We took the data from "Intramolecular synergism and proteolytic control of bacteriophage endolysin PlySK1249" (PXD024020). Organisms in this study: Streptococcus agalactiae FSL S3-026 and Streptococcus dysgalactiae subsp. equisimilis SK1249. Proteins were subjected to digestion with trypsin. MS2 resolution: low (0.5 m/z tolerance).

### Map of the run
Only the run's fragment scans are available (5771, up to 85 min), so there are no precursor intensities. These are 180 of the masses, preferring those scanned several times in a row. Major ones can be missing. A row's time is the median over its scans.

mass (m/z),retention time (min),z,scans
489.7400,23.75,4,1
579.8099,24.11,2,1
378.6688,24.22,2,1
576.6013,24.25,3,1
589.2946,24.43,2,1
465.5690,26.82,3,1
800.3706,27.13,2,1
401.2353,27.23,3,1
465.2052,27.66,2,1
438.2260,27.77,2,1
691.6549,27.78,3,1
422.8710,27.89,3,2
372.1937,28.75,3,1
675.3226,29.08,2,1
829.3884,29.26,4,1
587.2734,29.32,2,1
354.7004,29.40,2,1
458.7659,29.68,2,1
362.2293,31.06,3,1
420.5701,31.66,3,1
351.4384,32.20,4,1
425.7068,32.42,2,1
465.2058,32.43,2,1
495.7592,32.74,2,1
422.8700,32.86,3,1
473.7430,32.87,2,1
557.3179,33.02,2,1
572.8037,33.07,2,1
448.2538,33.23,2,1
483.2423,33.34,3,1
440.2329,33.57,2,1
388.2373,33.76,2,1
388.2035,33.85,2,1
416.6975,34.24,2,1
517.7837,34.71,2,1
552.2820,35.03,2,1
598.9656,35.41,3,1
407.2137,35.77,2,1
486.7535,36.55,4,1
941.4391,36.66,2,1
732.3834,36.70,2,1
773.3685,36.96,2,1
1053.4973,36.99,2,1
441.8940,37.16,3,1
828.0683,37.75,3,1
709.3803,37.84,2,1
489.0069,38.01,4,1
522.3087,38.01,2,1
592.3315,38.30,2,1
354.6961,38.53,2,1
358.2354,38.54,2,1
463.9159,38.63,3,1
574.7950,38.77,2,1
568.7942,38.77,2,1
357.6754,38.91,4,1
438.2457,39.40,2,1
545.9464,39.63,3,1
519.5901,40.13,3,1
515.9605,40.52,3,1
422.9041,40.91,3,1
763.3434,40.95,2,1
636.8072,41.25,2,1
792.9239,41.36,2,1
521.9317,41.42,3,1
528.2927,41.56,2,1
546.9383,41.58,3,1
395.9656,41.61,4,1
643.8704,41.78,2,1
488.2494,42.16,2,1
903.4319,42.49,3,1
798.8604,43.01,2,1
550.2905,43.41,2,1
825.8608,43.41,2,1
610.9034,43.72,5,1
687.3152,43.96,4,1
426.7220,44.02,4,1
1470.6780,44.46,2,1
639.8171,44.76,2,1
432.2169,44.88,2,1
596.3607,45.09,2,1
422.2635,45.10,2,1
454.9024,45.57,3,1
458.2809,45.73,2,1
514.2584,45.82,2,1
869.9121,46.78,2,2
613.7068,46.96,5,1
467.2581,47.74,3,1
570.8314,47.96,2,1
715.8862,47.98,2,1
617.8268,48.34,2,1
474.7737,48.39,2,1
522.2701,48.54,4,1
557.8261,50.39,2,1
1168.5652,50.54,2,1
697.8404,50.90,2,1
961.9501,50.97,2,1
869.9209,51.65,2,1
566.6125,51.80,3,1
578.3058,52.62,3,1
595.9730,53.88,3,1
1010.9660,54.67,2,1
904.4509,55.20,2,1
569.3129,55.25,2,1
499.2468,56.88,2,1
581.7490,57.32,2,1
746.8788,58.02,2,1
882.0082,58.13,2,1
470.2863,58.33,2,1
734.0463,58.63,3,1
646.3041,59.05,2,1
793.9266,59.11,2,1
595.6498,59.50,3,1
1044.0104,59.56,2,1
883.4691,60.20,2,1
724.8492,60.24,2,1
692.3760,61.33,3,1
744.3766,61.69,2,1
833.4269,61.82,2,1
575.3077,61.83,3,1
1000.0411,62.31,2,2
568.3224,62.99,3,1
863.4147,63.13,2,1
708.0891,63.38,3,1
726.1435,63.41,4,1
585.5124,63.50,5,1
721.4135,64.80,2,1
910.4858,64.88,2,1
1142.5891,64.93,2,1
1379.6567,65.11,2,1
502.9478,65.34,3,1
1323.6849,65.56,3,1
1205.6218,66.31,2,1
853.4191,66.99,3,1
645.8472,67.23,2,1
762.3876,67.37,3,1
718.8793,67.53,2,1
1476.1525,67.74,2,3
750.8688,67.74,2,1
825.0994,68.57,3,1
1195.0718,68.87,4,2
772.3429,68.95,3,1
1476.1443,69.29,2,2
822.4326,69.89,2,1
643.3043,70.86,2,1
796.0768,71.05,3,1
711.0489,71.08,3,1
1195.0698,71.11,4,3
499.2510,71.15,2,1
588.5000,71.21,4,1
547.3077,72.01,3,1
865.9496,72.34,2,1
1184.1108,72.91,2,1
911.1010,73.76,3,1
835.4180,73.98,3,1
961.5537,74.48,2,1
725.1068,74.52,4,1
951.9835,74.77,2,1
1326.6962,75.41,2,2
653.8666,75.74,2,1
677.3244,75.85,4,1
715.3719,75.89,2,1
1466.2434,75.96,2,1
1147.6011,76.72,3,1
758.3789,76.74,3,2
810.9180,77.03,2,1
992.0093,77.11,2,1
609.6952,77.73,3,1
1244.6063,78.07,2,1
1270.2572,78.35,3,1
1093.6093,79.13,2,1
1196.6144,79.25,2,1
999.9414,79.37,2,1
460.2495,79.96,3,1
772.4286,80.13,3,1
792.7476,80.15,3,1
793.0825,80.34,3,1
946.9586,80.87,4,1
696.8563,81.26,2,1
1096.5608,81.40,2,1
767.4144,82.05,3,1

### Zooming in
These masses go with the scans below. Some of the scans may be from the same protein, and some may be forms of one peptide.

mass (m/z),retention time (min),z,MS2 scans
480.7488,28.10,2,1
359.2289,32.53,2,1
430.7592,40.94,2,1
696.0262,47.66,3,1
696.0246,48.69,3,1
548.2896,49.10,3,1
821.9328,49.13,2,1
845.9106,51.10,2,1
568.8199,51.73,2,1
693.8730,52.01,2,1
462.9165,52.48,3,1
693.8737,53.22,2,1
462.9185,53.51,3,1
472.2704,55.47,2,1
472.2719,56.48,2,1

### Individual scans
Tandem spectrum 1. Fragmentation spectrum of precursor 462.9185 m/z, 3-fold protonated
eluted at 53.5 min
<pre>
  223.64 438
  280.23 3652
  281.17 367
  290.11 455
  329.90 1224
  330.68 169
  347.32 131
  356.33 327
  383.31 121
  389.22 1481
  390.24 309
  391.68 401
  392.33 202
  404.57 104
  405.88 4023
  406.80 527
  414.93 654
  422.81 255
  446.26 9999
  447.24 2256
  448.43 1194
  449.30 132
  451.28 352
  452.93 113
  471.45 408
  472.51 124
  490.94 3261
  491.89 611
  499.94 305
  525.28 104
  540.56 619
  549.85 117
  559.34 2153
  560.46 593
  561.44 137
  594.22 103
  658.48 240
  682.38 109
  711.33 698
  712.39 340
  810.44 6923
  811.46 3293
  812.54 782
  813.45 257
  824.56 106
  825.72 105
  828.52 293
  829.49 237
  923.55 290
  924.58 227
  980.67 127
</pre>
Assigned peaks: y2+ +DR (290.11); y3+ +V (389.22); y4+ +G (446.26); y4++ (223.64); y5+ +L (559.34); y5++ (280.23); y6+ +V (658.48); y6++ (329.90); y7++ +W (422.81); b7+ (828.52); b7++ (414.93); b8++ +L (471.45); b9++ +G (499.94); b6-H2O+ (711.33); b7-H2O+ (810.44); b7-H2O++ (405.88); b8-H2O+ (923.55); b9-H2O++ (490.94); y3+ 13C (390.24); y4+ 13C (447.24); y5+ 13C (560.46); b7-H2O+ 13C (811.46)
What it could be: {"EADKVWVLGVDR": "toss-up", "EADKVWVIGVDR": "toss-up"}

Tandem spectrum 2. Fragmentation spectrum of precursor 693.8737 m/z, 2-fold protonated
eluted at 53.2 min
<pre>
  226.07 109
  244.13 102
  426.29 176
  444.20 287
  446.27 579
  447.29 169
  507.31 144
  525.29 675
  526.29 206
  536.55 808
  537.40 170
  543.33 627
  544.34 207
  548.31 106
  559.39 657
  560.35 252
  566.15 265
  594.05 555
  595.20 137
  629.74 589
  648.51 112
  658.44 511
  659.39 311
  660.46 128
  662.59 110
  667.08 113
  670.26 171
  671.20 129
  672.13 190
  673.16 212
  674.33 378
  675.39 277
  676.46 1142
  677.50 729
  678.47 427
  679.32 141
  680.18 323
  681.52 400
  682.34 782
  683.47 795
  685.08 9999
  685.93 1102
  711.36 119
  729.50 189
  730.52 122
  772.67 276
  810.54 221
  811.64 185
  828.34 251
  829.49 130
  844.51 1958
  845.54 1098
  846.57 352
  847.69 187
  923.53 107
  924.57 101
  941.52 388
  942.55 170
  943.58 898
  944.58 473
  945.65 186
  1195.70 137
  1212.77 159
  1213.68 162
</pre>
Assigned peaks: y4+ (446.27); y5+ +L (559.39); y6+ +V (658.44); y7+ +W (844.51); y8+ +V (943.58); y9++ +K (536.55); y10++ +D (594.05); b4+ (444.20); b5+ +V (543.33); b7+ +WV (828.34); b8+ +L (941.52); b5-H2O+ (525.29); b7-H2O+ (810.54); p-H2O++ (685.08); y4+ 13C (447.29); b5+ 13C (544.34); y5+ 13C (560.35); b7+ 13C (829.49); y7+ 13C (845.54); b8+ 13C (942.55); y8+ 13C (944.58)
What it could be: {"EADKVWVLGVDR": "toss-up", "EADKVWVIGVDR": "toss-up"}

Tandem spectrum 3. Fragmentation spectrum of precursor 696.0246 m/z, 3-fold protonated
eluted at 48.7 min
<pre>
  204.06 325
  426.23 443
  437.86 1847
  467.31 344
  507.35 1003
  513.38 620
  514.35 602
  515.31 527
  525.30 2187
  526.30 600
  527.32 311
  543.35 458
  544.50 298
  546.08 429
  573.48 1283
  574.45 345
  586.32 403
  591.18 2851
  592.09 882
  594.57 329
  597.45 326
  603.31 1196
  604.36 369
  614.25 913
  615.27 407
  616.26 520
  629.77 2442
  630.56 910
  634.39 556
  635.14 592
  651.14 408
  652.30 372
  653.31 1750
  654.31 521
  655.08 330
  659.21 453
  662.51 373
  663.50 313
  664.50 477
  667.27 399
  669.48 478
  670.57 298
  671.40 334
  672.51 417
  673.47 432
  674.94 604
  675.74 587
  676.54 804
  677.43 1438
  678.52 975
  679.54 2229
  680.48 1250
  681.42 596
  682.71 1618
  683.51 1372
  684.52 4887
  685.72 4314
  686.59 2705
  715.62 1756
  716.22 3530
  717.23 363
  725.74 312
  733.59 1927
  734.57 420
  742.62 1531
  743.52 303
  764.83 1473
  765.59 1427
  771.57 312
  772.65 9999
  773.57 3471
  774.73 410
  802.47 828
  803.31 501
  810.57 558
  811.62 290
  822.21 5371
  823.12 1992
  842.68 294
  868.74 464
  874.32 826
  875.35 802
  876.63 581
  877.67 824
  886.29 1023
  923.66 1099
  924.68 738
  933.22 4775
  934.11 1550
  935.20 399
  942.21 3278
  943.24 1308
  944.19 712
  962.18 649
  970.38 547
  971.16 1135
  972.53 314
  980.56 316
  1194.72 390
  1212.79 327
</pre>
Assigned peaks: y2+ +GK (204.06); y6+ (603.31); y8+ +RD (874.32); y8++ (437.86); y11++ +GVD (573.48); y12++ +L (629.77); y13++ +V (679.54); y14++ +W (772.65); y15++ +V (822.21); y16++ +K (886.29); y16+++ (591.18); y18+++ +AD (653.31); b5+ (543.35); b12++ (684.52); b13++ +D (742.62); b16++ +QAA (877.67); b17++ +E (942.21); y6-NH3+ (586.32); b4-H2O+ (426.23); b5-H2O+ (525.30); b13-H2O++ (733.59); b17-H2O++ (933.22); y6+ 13C (604.36)
What it could be: {"EADKVWVLGVDRDQAAEGK": "near certain"}

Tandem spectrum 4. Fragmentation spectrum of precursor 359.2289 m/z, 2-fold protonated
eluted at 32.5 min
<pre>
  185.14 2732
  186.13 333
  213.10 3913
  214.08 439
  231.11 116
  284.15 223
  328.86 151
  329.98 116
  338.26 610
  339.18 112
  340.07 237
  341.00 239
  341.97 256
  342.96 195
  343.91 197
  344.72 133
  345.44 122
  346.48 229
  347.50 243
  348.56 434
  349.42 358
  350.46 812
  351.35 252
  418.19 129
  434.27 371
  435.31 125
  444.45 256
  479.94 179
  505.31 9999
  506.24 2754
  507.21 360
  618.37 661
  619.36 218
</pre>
Assigned peaks: y4+ (434.27); y5+ +A (505.31); y6+ +L (618.37); b2+ +VL (213.10); b3+ +A (284.15); a2+ (185.14); p-H2O++ (350.46); y4+ 13C (435.31); y5+ 13C (506.24); y6+ 13C (619.36)
What it could be: {"VLASSIK": "very likely"}

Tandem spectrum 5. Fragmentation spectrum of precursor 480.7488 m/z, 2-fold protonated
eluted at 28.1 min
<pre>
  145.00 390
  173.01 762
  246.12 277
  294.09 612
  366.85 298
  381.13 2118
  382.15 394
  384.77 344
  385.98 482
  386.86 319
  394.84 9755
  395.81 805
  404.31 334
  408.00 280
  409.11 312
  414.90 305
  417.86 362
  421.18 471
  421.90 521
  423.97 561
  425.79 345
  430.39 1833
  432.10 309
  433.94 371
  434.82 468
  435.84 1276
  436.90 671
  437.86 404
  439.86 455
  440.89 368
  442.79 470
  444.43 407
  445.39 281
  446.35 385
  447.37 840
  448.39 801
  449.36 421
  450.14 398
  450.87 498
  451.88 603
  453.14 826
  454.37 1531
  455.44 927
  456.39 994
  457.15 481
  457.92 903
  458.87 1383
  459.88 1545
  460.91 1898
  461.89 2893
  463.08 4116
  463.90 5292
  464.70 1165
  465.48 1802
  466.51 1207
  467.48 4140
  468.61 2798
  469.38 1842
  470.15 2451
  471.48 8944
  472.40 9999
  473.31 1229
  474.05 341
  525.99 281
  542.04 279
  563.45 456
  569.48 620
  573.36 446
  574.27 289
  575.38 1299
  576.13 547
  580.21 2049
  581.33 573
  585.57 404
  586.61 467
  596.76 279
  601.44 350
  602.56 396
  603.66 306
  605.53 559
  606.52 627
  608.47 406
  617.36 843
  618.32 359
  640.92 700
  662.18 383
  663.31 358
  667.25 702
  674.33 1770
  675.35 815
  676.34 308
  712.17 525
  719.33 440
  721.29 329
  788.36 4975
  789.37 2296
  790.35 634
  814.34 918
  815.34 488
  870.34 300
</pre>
Assigned peaks: y2+ +FK (294.09); y3+ +S (381.13); y5+ +HV (617.36); y6+ +G (674.33); y7+ +N (788.36); y7++ (394.84); y8++ +A (430.39); b2+ +TA (173.01); b6+ (580.21); b7+ +S (667.25); b8+ +F (814.34); b5-H2O+ (463.08); a2+ (145.00); p-H2O++ (471.48); y3+ 13C (382.15); b6+ 13C (581.33); y5+ 13C (618.32); y6+ 13C (675.35); y7+ 13C (789.37); b8+ 13C (815.34)
What it could be: {"TANGHVSFK": "near certain"}

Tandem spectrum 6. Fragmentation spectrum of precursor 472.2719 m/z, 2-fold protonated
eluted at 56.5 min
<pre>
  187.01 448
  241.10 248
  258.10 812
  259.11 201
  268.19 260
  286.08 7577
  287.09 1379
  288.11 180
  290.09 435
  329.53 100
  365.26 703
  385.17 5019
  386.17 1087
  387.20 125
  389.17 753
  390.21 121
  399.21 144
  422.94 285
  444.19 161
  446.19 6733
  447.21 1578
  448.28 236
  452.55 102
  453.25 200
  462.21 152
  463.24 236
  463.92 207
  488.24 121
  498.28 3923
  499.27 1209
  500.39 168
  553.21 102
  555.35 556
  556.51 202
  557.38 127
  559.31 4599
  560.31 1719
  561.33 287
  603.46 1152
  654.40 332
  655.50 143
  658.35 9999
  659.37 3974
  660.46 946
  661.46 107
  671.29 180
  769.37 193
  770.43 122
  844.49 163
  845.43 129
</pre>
Assigned peaks: y2+ +DR (290.09); y3+ +V (389.17); y4+ +G (446.19); y5+ +L (559.31); y6+ +V (658.35); y7++ +W (422.94); b2+ +VW (286.08); b3+ +V (385.17); b4+ +L (498.28); b5+ +G (555.35); b6+ +V (654.40); b7+ +D (769.37); b2-H2O+ (268.19); a2+ (258.10); p-H2O++ (463.24); b3+ 13C (386.17); y3+ 13C (390.21); y4+ 13C (447.21); b4+ 13C (499.27); b5+ 13C (556.51); y5+ 13C (560.31); b6+ 13C (655.50); y6+ 13C (659.37); b7+ 13C (770.43)
What it could be: {"VWVLGVDR": "toss-up", "VWVIGVDR": "toss-up"}

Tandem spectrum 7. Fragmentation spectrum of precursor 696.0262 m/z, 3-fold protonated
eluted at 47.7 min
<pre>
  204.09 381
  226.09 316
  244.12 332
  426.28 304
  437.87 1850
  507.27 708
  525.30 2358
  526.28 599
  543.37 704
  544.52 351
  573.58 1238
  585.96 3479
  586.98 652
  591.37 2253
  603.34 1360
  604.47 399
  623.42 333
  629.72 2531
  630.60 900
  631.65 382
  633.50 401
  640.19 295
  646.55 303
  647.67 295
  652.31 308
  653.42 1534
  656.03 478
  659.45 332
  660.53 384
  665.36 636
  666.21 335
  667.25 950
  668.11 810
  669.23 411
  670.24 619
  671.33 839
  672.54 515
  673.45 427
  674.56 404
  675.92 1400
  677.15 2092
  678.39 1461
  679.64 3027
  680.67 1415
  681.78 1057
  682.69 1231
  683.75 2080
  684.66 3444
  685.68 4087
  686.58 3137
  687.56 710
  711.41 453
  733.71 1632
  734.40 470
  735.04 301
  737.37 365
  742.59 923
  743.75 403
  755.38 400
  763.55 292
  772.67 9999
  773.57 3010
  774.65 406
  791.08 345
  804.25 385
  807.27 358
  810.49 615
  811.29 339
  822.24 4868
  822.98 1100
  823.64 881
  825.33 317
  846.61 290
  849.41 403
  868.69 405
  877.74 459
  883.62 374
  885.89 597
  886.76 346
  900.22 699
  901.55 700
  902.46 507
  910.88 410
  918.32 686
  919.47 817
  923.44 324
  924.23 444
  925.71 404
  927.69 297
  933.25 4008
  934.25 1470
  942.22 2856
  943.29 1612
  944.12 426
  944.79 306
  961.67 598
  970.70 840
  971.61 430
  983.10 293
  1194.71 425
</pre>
The same precursor as scan 3. Recurring here: scan 3's y2+, y6+, y8++, y11++, y13++, y14++, y15++ and y16+++.
Assigned peaks: y2+ +GK (204.09); y6+ (603.34); y8++ +RD (437.87); y11++ +GVD (573.58); y13++ +VL (679.64); y14++ +W (772.67); y15++ +V (822.24); y16+++ +K (591.37); b5+ (543.37); b12++ (684.66); b13++ +D (742.59); b17++ (942.22); b18++ +G (970.70); b5-H2O+ (525.30); b12-H2O++ (675.92); b17-H2O++ (933.25); y12++ or y17+++ (629.72); y6+ 13C (604.47)
What it could be: {"EADKVWVLGVDRDQAAEGK": "near certain"}

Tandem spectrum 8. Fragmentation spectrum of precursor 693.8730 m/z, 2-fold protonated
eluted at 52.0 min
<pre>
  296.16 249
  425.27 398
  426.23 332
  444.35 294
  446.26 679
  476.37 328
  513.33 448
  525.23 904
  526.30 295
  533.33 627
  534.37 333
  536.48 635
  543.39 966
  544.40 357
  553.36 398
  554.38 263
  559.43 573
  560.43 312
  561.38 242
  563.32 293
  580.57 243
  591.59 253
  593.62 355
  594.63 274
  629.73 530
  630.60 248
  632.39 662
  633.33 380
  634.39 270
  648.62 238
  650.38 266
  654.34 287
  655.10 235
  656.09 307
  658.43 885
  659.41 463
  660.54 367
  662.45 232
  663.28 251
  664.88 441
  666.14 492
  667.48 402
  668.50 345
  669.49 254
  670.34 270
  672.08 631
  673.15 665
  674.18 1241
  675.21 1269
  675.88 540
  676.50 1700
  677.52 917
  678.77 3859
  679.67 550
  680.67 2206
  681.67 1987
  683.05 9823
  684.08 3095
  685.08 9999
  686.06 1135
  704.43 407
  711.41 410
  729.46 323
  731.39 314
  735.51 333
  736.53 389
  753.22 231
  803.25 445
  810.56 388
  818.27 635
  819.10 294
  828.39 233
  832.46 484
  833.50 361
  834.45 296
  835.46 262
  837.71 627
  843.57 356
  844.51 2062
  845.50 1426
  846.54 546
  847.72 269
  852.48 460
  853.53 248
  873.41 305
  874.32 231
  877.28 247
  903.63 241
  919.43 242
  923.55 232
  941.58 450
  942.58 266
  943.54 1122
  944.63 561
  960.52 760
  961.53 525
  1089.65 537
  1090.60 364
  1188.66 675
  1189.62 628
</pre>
Assigned peaks: y4+ (446.26); y5+ +L (559.43); y6+ +V (658.43); y7+ +W (844.51); y8+ +V (943.54); b5+ (543.39); b6+ +W (729.46); b7+ +V (828.39); b8+ +L (941.58); b5-H2O+ (525.23); b6-H2O+ (711.41); b8-H2O+ (923.55); p-H2O++ (685.08); b5+ 13C (544.40); y6+ 13C (659.41); y7+ 13C (845.50); b8+ 13C (942.58); y8+ 13C (944.63)
What it could be: {"EADKVWVLGVDR": "toss-up", "EADKVWVIGVDR": "toss-up"}

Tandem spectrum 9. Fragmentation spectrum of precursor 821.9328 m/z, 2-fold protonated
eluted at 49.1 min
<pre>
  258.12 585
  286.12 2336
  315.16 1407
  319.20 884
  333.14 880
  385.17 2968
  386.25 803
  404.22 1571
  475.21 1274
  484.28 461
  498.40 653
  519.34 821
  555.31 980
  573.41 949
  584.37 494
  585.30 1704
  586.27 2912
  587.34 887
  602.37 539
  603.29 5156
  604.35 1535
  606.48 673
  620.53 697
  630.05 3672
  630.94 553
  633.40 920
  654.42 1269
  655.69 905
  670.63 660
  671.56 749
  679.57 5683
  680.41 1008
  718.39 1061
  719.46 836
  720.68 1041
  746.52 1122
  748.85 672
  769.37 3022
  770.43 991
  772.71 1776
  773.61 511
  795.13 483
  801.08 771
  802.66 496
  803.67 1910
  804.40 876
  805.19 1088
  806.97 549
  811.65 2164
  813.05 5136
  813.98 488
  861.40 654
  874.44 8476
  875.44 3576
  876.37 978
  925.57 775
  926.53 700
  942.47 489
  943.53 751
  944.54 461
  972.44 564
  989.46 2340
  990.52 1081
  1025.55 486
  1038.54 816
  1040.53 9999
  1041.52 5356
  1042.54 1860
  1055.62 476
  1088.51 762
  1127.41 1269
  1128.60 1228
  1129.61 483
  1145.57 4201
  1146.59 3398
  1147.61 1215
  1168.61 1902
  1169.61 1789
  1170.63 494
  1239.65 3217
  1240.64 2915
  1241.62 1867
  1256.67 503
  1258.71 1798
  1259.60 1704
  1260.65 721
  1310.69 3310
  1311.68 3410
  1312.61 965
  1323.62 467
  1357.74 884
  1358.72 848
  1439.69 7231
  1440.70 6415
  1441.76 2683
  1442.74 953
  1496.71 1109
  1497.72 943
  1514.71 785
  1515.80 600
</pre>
Against scan 3, the neutral mass is about 443.20 Da lighter. Shared peaks include that scan's y6+, y8+, y11++, y12++ and y13++.
Assigned peaks: y3+ +EGK (333.14); y4+ +A (404.22); y5+ +A (475.21); y6+ +Q (603.29); y7+ +D (718.39); y8+ +R (874.44); y9+ +D (989.46); y10+ +V (1088.51); y11+ +G (1145.57); y11++ (573.41); y12+ +L (1258.71); y12++ (630.05); y13+ +V (1357.74); y13++ (679.57); b2+ +VW (286.12); b3+ +V (385.17); b4+ +L (498.40); b5+ +G (555.31); b6+ +V (654.42); b7+ +D (769.37); b8+ +R (925.57); b9+ +D (1040.53); b10+ +Q (1168.61); b11+ +A (1239.65); b12+ +A (1310.69); b13+ +E (1439.69); b14+ +G (1496.71); b14++ (748.85); y3-H2O+ (315.16); y6-H2O+ (585.30); y6-NH3+ (586.27); y9-NH3+ (972.44); a2+ (258.12); p-H2O++ (813.05); b3+ 13C (386.25); y6-NH3+ 13C (587.34); y6+ 13C (604.35); b7+ 13C (770.43); y8+ 13C (875.44); y9+ 13C (990.52); b9+ 13C (1041.52); y11+ 13C (1146.59); y12+ 13C (1259.60); b12+ 13C (1311.68); y13+ 13C (1358.72); b13+ 13C (1440.70); b14+ 13C (1497.72)
What it could be: {"VWVLGVDRDQAAEGK": "near certain"}

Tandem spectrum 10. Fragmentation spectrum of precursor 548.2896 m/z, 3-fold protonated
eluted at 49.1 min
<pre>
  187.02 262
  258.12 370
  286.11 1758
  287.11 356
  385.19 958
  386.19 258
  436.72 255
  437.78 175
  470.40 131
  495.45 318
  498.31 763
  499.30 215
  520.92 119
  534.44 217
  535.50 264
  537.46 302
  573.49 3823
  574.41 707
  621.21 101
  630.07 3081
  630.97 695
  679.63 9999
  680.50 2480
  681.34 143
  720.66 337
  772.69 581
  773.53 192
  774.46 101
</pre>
Same neutral mass as scan 9, at another charge and at about the same time. The peaks in common include that scan's b2+, b4+, y11++, y12++ and y13++.
Assigned peaks: y9++ (495.45); y11++ +GV (573.49); y12++ +L (630.07); y13++ +V (679.63); y14++ +W (772.69); b2+ +VW (286.11); b4+ +VL (498.31); b13++ (720.66); y2-NH3+ (187.02); a2+ (258.12); b3+ or b7++ (385.19); b4+ 13C (499.30)
What it could be: {"VWVLGVDRDQAAEGK": "near certain"}

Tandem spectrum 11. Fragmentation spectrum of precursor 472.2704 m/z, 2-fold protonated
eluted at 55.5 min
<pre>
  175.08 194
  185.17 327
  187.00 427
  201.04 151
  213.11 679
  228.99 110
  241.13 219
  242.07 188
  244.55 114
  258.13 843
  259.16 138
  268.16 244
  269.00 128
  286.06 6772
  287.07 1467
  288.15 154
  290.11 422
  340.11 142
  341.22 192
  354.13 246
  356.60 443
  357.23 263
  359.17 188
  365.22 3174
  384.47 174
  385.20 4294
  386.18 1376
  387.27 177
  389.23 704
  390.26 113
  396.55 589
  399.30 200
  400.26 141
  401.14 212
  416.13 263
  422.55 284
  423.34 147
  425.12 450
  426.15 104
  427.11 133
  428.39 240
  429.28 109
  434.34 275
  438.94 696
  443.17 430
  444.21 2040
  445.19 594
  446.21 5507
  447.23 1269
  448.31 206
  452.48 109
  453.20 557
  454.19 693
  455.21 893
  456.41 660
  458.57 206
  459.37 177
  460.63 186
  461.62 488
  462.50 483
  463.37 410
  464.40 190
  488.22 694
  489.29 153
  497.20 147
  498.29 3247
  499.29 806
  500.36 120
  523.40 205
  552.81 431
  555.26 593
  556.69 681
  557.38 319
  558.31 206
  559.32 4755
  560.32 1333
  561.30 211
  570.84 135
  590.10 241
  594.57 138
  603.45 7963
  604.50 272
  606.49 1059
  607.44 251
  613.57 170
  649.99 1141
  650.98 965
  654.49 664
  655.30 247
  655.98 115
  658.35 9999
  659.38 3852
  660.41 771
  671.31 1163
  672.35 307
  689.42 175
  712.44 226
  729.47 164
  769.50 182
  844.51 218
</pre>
Assigned peaks: y2+ +DR (290.11); y3+ +V (389.23); y4+ +G (446.21); y5+ +L (559.32); y6+ +V (658.35); y7+ +W (844.51); b2+ +VW (286.06); b3+ +V (385.20); b4+ +L (498.29); b5+ +G (555.26); b6+ +V (654.49); b2-H2O+ (268.16); a2+ (258.13); a3+ (357.23); b3+ 13C (386.18); y3+ 13C (390.26); y4+ 13C (447.23); b4+ 13C (499.29); y5+ 13C (560.32); b6+ 13C (655.30); y6+ 13C (659.38)
What it could be: {"VWVLGVDR": "toss-up", "VWVIGVDR": "toss-up"}

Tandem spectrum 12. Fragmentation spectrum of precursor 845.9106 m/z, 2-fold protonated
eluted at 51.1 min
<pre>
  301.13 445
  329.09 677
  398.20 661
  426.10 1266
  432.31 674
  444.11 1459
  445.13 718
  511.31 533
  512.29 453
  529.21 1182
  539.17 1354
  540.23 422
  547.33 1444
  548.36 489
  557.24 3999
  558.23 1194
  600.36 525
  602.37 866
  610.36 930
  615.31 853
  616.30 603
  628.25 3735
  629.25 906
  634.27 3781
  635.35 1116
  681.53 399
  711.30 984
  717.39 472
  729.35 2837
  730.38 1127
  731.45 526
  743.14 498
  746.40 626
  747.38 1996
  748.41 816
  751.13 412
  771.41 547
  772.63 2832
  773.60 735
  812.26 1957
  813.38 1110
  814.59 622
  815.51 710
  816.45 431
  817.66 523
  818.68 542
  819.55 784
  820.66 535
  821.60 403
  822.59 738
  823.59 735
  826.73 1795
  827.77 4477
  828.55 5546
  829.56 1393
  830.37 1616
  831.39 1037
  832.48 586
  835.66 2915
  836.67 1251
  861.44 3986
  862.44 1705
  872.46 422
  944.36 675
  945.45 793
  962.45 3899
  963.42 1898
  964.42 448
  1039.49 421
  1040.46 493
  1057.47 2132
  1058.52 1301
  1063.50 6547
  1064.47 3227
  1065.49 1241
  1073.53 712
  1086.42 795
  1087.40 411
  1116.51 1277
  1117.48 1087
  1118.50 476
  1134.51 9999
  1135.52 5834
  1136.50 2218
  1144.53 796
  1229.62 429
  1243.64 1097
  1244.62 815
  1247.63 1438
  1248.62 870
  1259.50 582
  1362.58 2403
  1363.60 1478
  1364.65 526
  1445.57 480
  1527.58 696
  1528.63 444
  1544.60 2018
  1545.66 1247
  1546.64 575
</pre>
Assigned peaks: y4+ (432.31); y5+ +D (547.33); y6+ +S (634.27); y7+ +L (747.38); y8+ +N (861.44); y9+ +T (962.45); y10+ +T (1063.50); y11+ +A (1134.51); y12+ +I (1247.63); y13+ +D (1362.58); b4+ (329.09); b5+ +D (444.11); b6+ +I (557.24); b7+ +A (628.25); b8+ +T (729.35); b9+ +T (830.37); b10+ +N (944.36); b11+ +L (1057.47); b12+ +S (1144.53); b13+ +D (1259.50); b15+ +DA (1445.57); b16+ +V (1544.60); y9-NH3+ (945.45); y12-H2O+ (1229.62); y12-H2O++ (615.31); b5-H2O+ (426.10); b6-H2O+ (539.17); b7-H2O+ (610.36); b8-H2O+ (711.30); b9-H2O+ (812.26); b11-H2O+ (1039.49); b11-NH3+ (1040.46); b16-NH3+ (1527.58); a4+ (301.13); a7+ (600.36); a6+ or y5-H2O+ (529.21); y11-H2O+ or a12+ (1116.51); y5+ 13C (548.36); b6+ 13C (558.23); b7+ 13C (629.25); y6+ 13C (635.35); y7+ 13C (748.41); b9-H2O+ 13C (813.38); b9+ 13C (831.39); y8+ 13C (862.44); y9+ 13C (963.42); b11+ 13C (1058.52); y10+ 13C (1064.47); y11+ 13C (1135.52); y12+ 13C (1248.62); y13+ 13C (1363.60); b16-NH3+ 13C (1528.63); b16+ 13C (1545.66)
What it could be: {"DGGVDIATTNLSDDAVK": "near certain"}

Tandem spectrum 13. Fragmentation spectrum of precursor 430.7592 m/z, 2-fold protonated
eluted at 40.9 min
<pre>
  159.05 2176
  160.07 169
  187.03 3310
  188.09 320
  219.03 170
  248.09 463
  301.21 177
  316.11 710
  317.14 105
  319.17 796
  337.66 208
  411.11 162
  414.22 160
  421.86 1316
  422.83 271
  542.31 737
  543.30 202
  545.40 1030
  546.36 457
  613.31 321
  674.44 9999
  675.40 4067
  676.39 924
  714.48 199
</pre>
Assigned peaks: y2+ +TK (248.09); y3+ +A (319.17); y5+ +LI (545.40); y6+ +E (674.44); y6++ (337.66); b2+ +SV (187.03); b3+ +E (316.11); b5+ +LI (542.31); b6+ +A (613.31); b7+ +T (714.48); y3-H2O+ (301.21); y4-H2O+ (414.22); a2+ (159.05); p-H2O++ (421.86); b5+ 13C (543.30); y5+ 13C (546.36); y6+ 13C (675.40)
What it could be: {"SVELIATK": "near certain"}

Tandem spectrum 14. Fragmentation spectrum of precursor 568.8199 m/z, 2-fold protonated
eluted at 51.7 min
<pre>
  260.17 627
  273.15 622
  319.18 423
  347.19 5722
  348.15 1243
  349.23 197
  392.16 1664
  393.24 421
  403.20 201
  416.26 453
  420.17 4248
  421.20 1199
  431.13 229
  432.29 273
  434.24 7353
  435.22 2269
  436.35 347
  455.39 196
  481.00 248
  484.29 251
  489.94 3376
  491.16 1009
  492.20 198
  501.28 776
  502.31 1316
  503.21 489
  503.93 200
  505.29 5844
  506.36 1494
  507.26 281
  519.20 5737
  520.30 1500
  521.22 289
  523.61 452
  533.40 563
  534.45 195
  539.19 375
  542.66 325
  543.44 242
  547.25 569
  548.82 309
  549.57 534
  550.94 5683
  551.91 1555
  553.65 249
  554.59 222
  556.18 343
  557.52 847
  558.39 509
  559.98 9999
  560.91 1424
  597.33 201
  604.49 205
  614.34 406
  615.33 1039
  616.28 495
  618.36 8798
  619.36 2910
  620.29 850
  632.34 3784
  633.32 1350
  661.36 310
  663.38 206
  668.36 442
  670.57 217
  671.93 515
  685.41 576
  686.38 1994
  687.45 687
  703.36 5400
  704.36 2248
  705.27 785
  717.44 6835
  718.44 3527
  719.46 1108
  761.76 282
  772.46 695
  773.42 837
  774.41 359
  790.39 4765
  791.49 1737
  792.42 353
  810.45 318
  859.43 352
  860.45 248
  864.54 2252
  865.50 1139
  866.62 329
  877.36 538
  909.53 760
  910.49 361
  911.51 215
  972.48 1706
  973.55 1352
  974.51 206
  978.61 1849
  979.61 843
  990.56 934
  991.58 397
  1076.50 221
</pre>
Against scan 4, the neutral mass is about 419.18 Da heavier. Shared peaks include that scan's y4+, y5+ and y6+. Shifted by that mass: that scan's b2+ to 632.34 (b6+ here), b3+ to 703.36 (b7+ here).
Assigned peaks: y2+ +IK (260.17); y3+ +S (347.19); y4+ +S (434.24); y5+ +A (505.29); y6+ +L (618.36); y7+ +V (717.44); y8+ +F (864.54); y9+ +N (978.61); y9++ (489.94); b3+ +ASN (273.15); b4+ +F (420.17); b5+ +V (519.20); b6+ +L (632.34); b7+ +A (703.36); b8+ +S (790.39); b9+ +S (877.36); b10+ +I (990.56); y4-H2O+ (416.26); b4-NH3+ (403.20); b5-H2O+ (501.28); b5-NH3+ (502.31); b6-H2O+ (614.34); b6-NH3+ (615.33); b7-H2O+ (685.41); b7-NH3+ (686.38); b8-H2O+ (772.46); b8-NH3+ (773.42); b9-H2O+ (859.43); b10-H2O+ (972.48); a4+ (392.16); p-H2O++ (559.98); b4+ 13C (421.20); y4+ 13C (435.22); b5-NH3+ 13C (503.21); y5+ 13C (506.36); b5+ 13C (520.30); b6-NH3+ 13C (616.28); y6+ 13C (619.36); b6+ 13C (633.32); b7-NH3+ 13C (687.45); b7+ 13C (704.36); y7+ 13C (718.44); b8-NH3+ 13C (774.41); b8+ 13C (791.49); y8+ 13C (865.50); b10-H2O+ 13C (973.55); y9+ 13C (979.61); b10+ 13C (991.58)
What it could be: {"ASNFVLASSIK": "near certain"}

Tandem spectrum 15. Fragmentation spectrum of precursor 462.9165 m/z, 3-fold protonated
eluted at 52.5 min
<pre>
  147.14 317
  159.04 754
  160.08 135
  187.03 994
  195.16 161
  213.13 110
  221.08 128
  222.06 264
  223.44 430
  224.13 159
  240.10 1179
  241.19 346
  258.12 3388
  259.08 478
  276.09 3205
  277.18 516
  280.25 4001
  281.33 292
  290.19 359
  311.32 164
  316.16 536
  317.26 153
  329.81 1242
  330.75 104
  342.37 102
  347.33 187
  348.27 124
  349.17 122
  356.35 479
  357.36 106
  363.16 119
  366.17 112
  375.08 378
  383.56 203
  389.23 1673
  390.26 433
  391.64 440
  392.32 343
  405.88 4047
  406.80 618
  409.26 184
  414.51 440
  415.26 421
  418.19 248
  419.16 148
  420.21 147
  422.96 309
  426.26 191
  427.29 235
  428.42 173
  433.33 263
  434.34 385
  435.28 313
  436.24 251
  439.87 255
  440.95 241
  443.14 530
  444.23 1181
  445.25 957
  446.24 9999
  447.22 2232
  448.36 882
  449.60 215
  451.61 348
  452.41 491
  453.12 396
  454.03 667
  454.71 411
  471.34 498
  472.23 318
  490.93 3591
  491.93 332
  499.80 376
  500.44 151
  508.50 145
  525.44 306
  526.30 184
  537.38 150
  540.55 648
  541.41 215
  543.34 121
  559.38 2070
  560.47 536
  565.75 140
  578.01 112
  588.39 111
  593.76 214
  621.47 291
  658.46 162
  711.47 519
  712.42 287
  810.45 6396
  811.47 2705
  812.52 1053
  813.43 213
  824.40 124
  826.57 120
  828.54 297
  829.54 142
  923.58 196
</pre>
Assigned peaks: y2+ +DR (290.19); y3+ +V (389.23); y4+ +G (446.24); y5+ +L (559.38); y5++ (280.25); y6++ +V (329.81); b3+ +EAD (316.16); b4+ +K (444.23); b7+ +VWV (828.54); b8++ +L (471.34); b9++ +G (499.80); b7-H2O+ (810.45); b7-H2O++ (405.88); b9-H2O++ (490.93); imm. W (159.04); y3+ 13C (390.26); y4+ 13C (447.22); y5+ 13C (560.47); b7-H2O+ 13C (811.47); b7+ 13C (829.54)
What it could be: {"EADKVWVLGVDR": "toss-up", "EADKVWVIGVDR": "toss-up"}

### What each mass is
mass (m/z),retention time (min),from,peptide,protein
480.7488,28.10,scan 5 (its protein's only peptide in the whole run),TANGHVSFK,ssbA (rests on one peptide)
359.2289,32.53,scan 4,VLASSIK,Membrane protein (A0A0H1U3E5)
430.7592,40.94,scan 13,SVELIATK,Membrane protein (A0A0H1U3E5)
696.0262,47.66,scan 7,EADKVWVLGVDRDQAAEGK,Membrane protein (A0A0H1U3E5)
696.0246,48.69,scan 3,EADKVWVLGVDRDQAAEGK,Membrane protein (A0A0H1U3E5)
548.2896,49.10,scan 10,VWVLGVDRDQAAEGK,Membrane protein (A0A0H1U3E5)
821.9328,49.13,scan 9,VWVLGVDRDQAAEGK,Membrane protein (A0A0H1U3E5)
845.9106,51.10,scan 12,DGGVDIATTNLSDDAVK,Membrane protein (A0A0H1U3E5)
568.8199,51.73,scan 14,ASNFVLASSIK,Membrane protein (A0A0H1U3E5)
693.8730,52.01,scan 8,EADKVWVLGVDR (I or L uncertain),Membrane protein (A0A0H1U3E5)
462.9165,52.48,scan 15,EADKVWVLGVDR (I or L uncertain),Membrane protein (A0A0H1U3E5)
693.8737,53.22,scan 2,EADKVWVLGVDR (I or L uncertain),Membrane protein (A0A0H1U3E5)
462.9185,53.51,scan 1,EADKVWVLGVDR (I or L uncertain),Membrane protein (A0A0H1U3E5)
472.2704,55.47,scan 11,VWVLGVDR (I or L uncertain),Membrane protein (A0A0H1U3E5)
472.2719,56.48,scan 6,VWVLGVDR (I or L uncertain),Membrane protein (A0A0H1U3E5)

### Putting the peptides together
- Scans 1, 2, 3, 4, 6, 7, 8, 9, 10, 11, 12, 13, 14 and 15: 8 peptides of Membrane protein (tmpC_2, A0A0H1U3E5). These scans cover residues 248-266, 274-284, 289-296 and 314-330 of its 349 residues.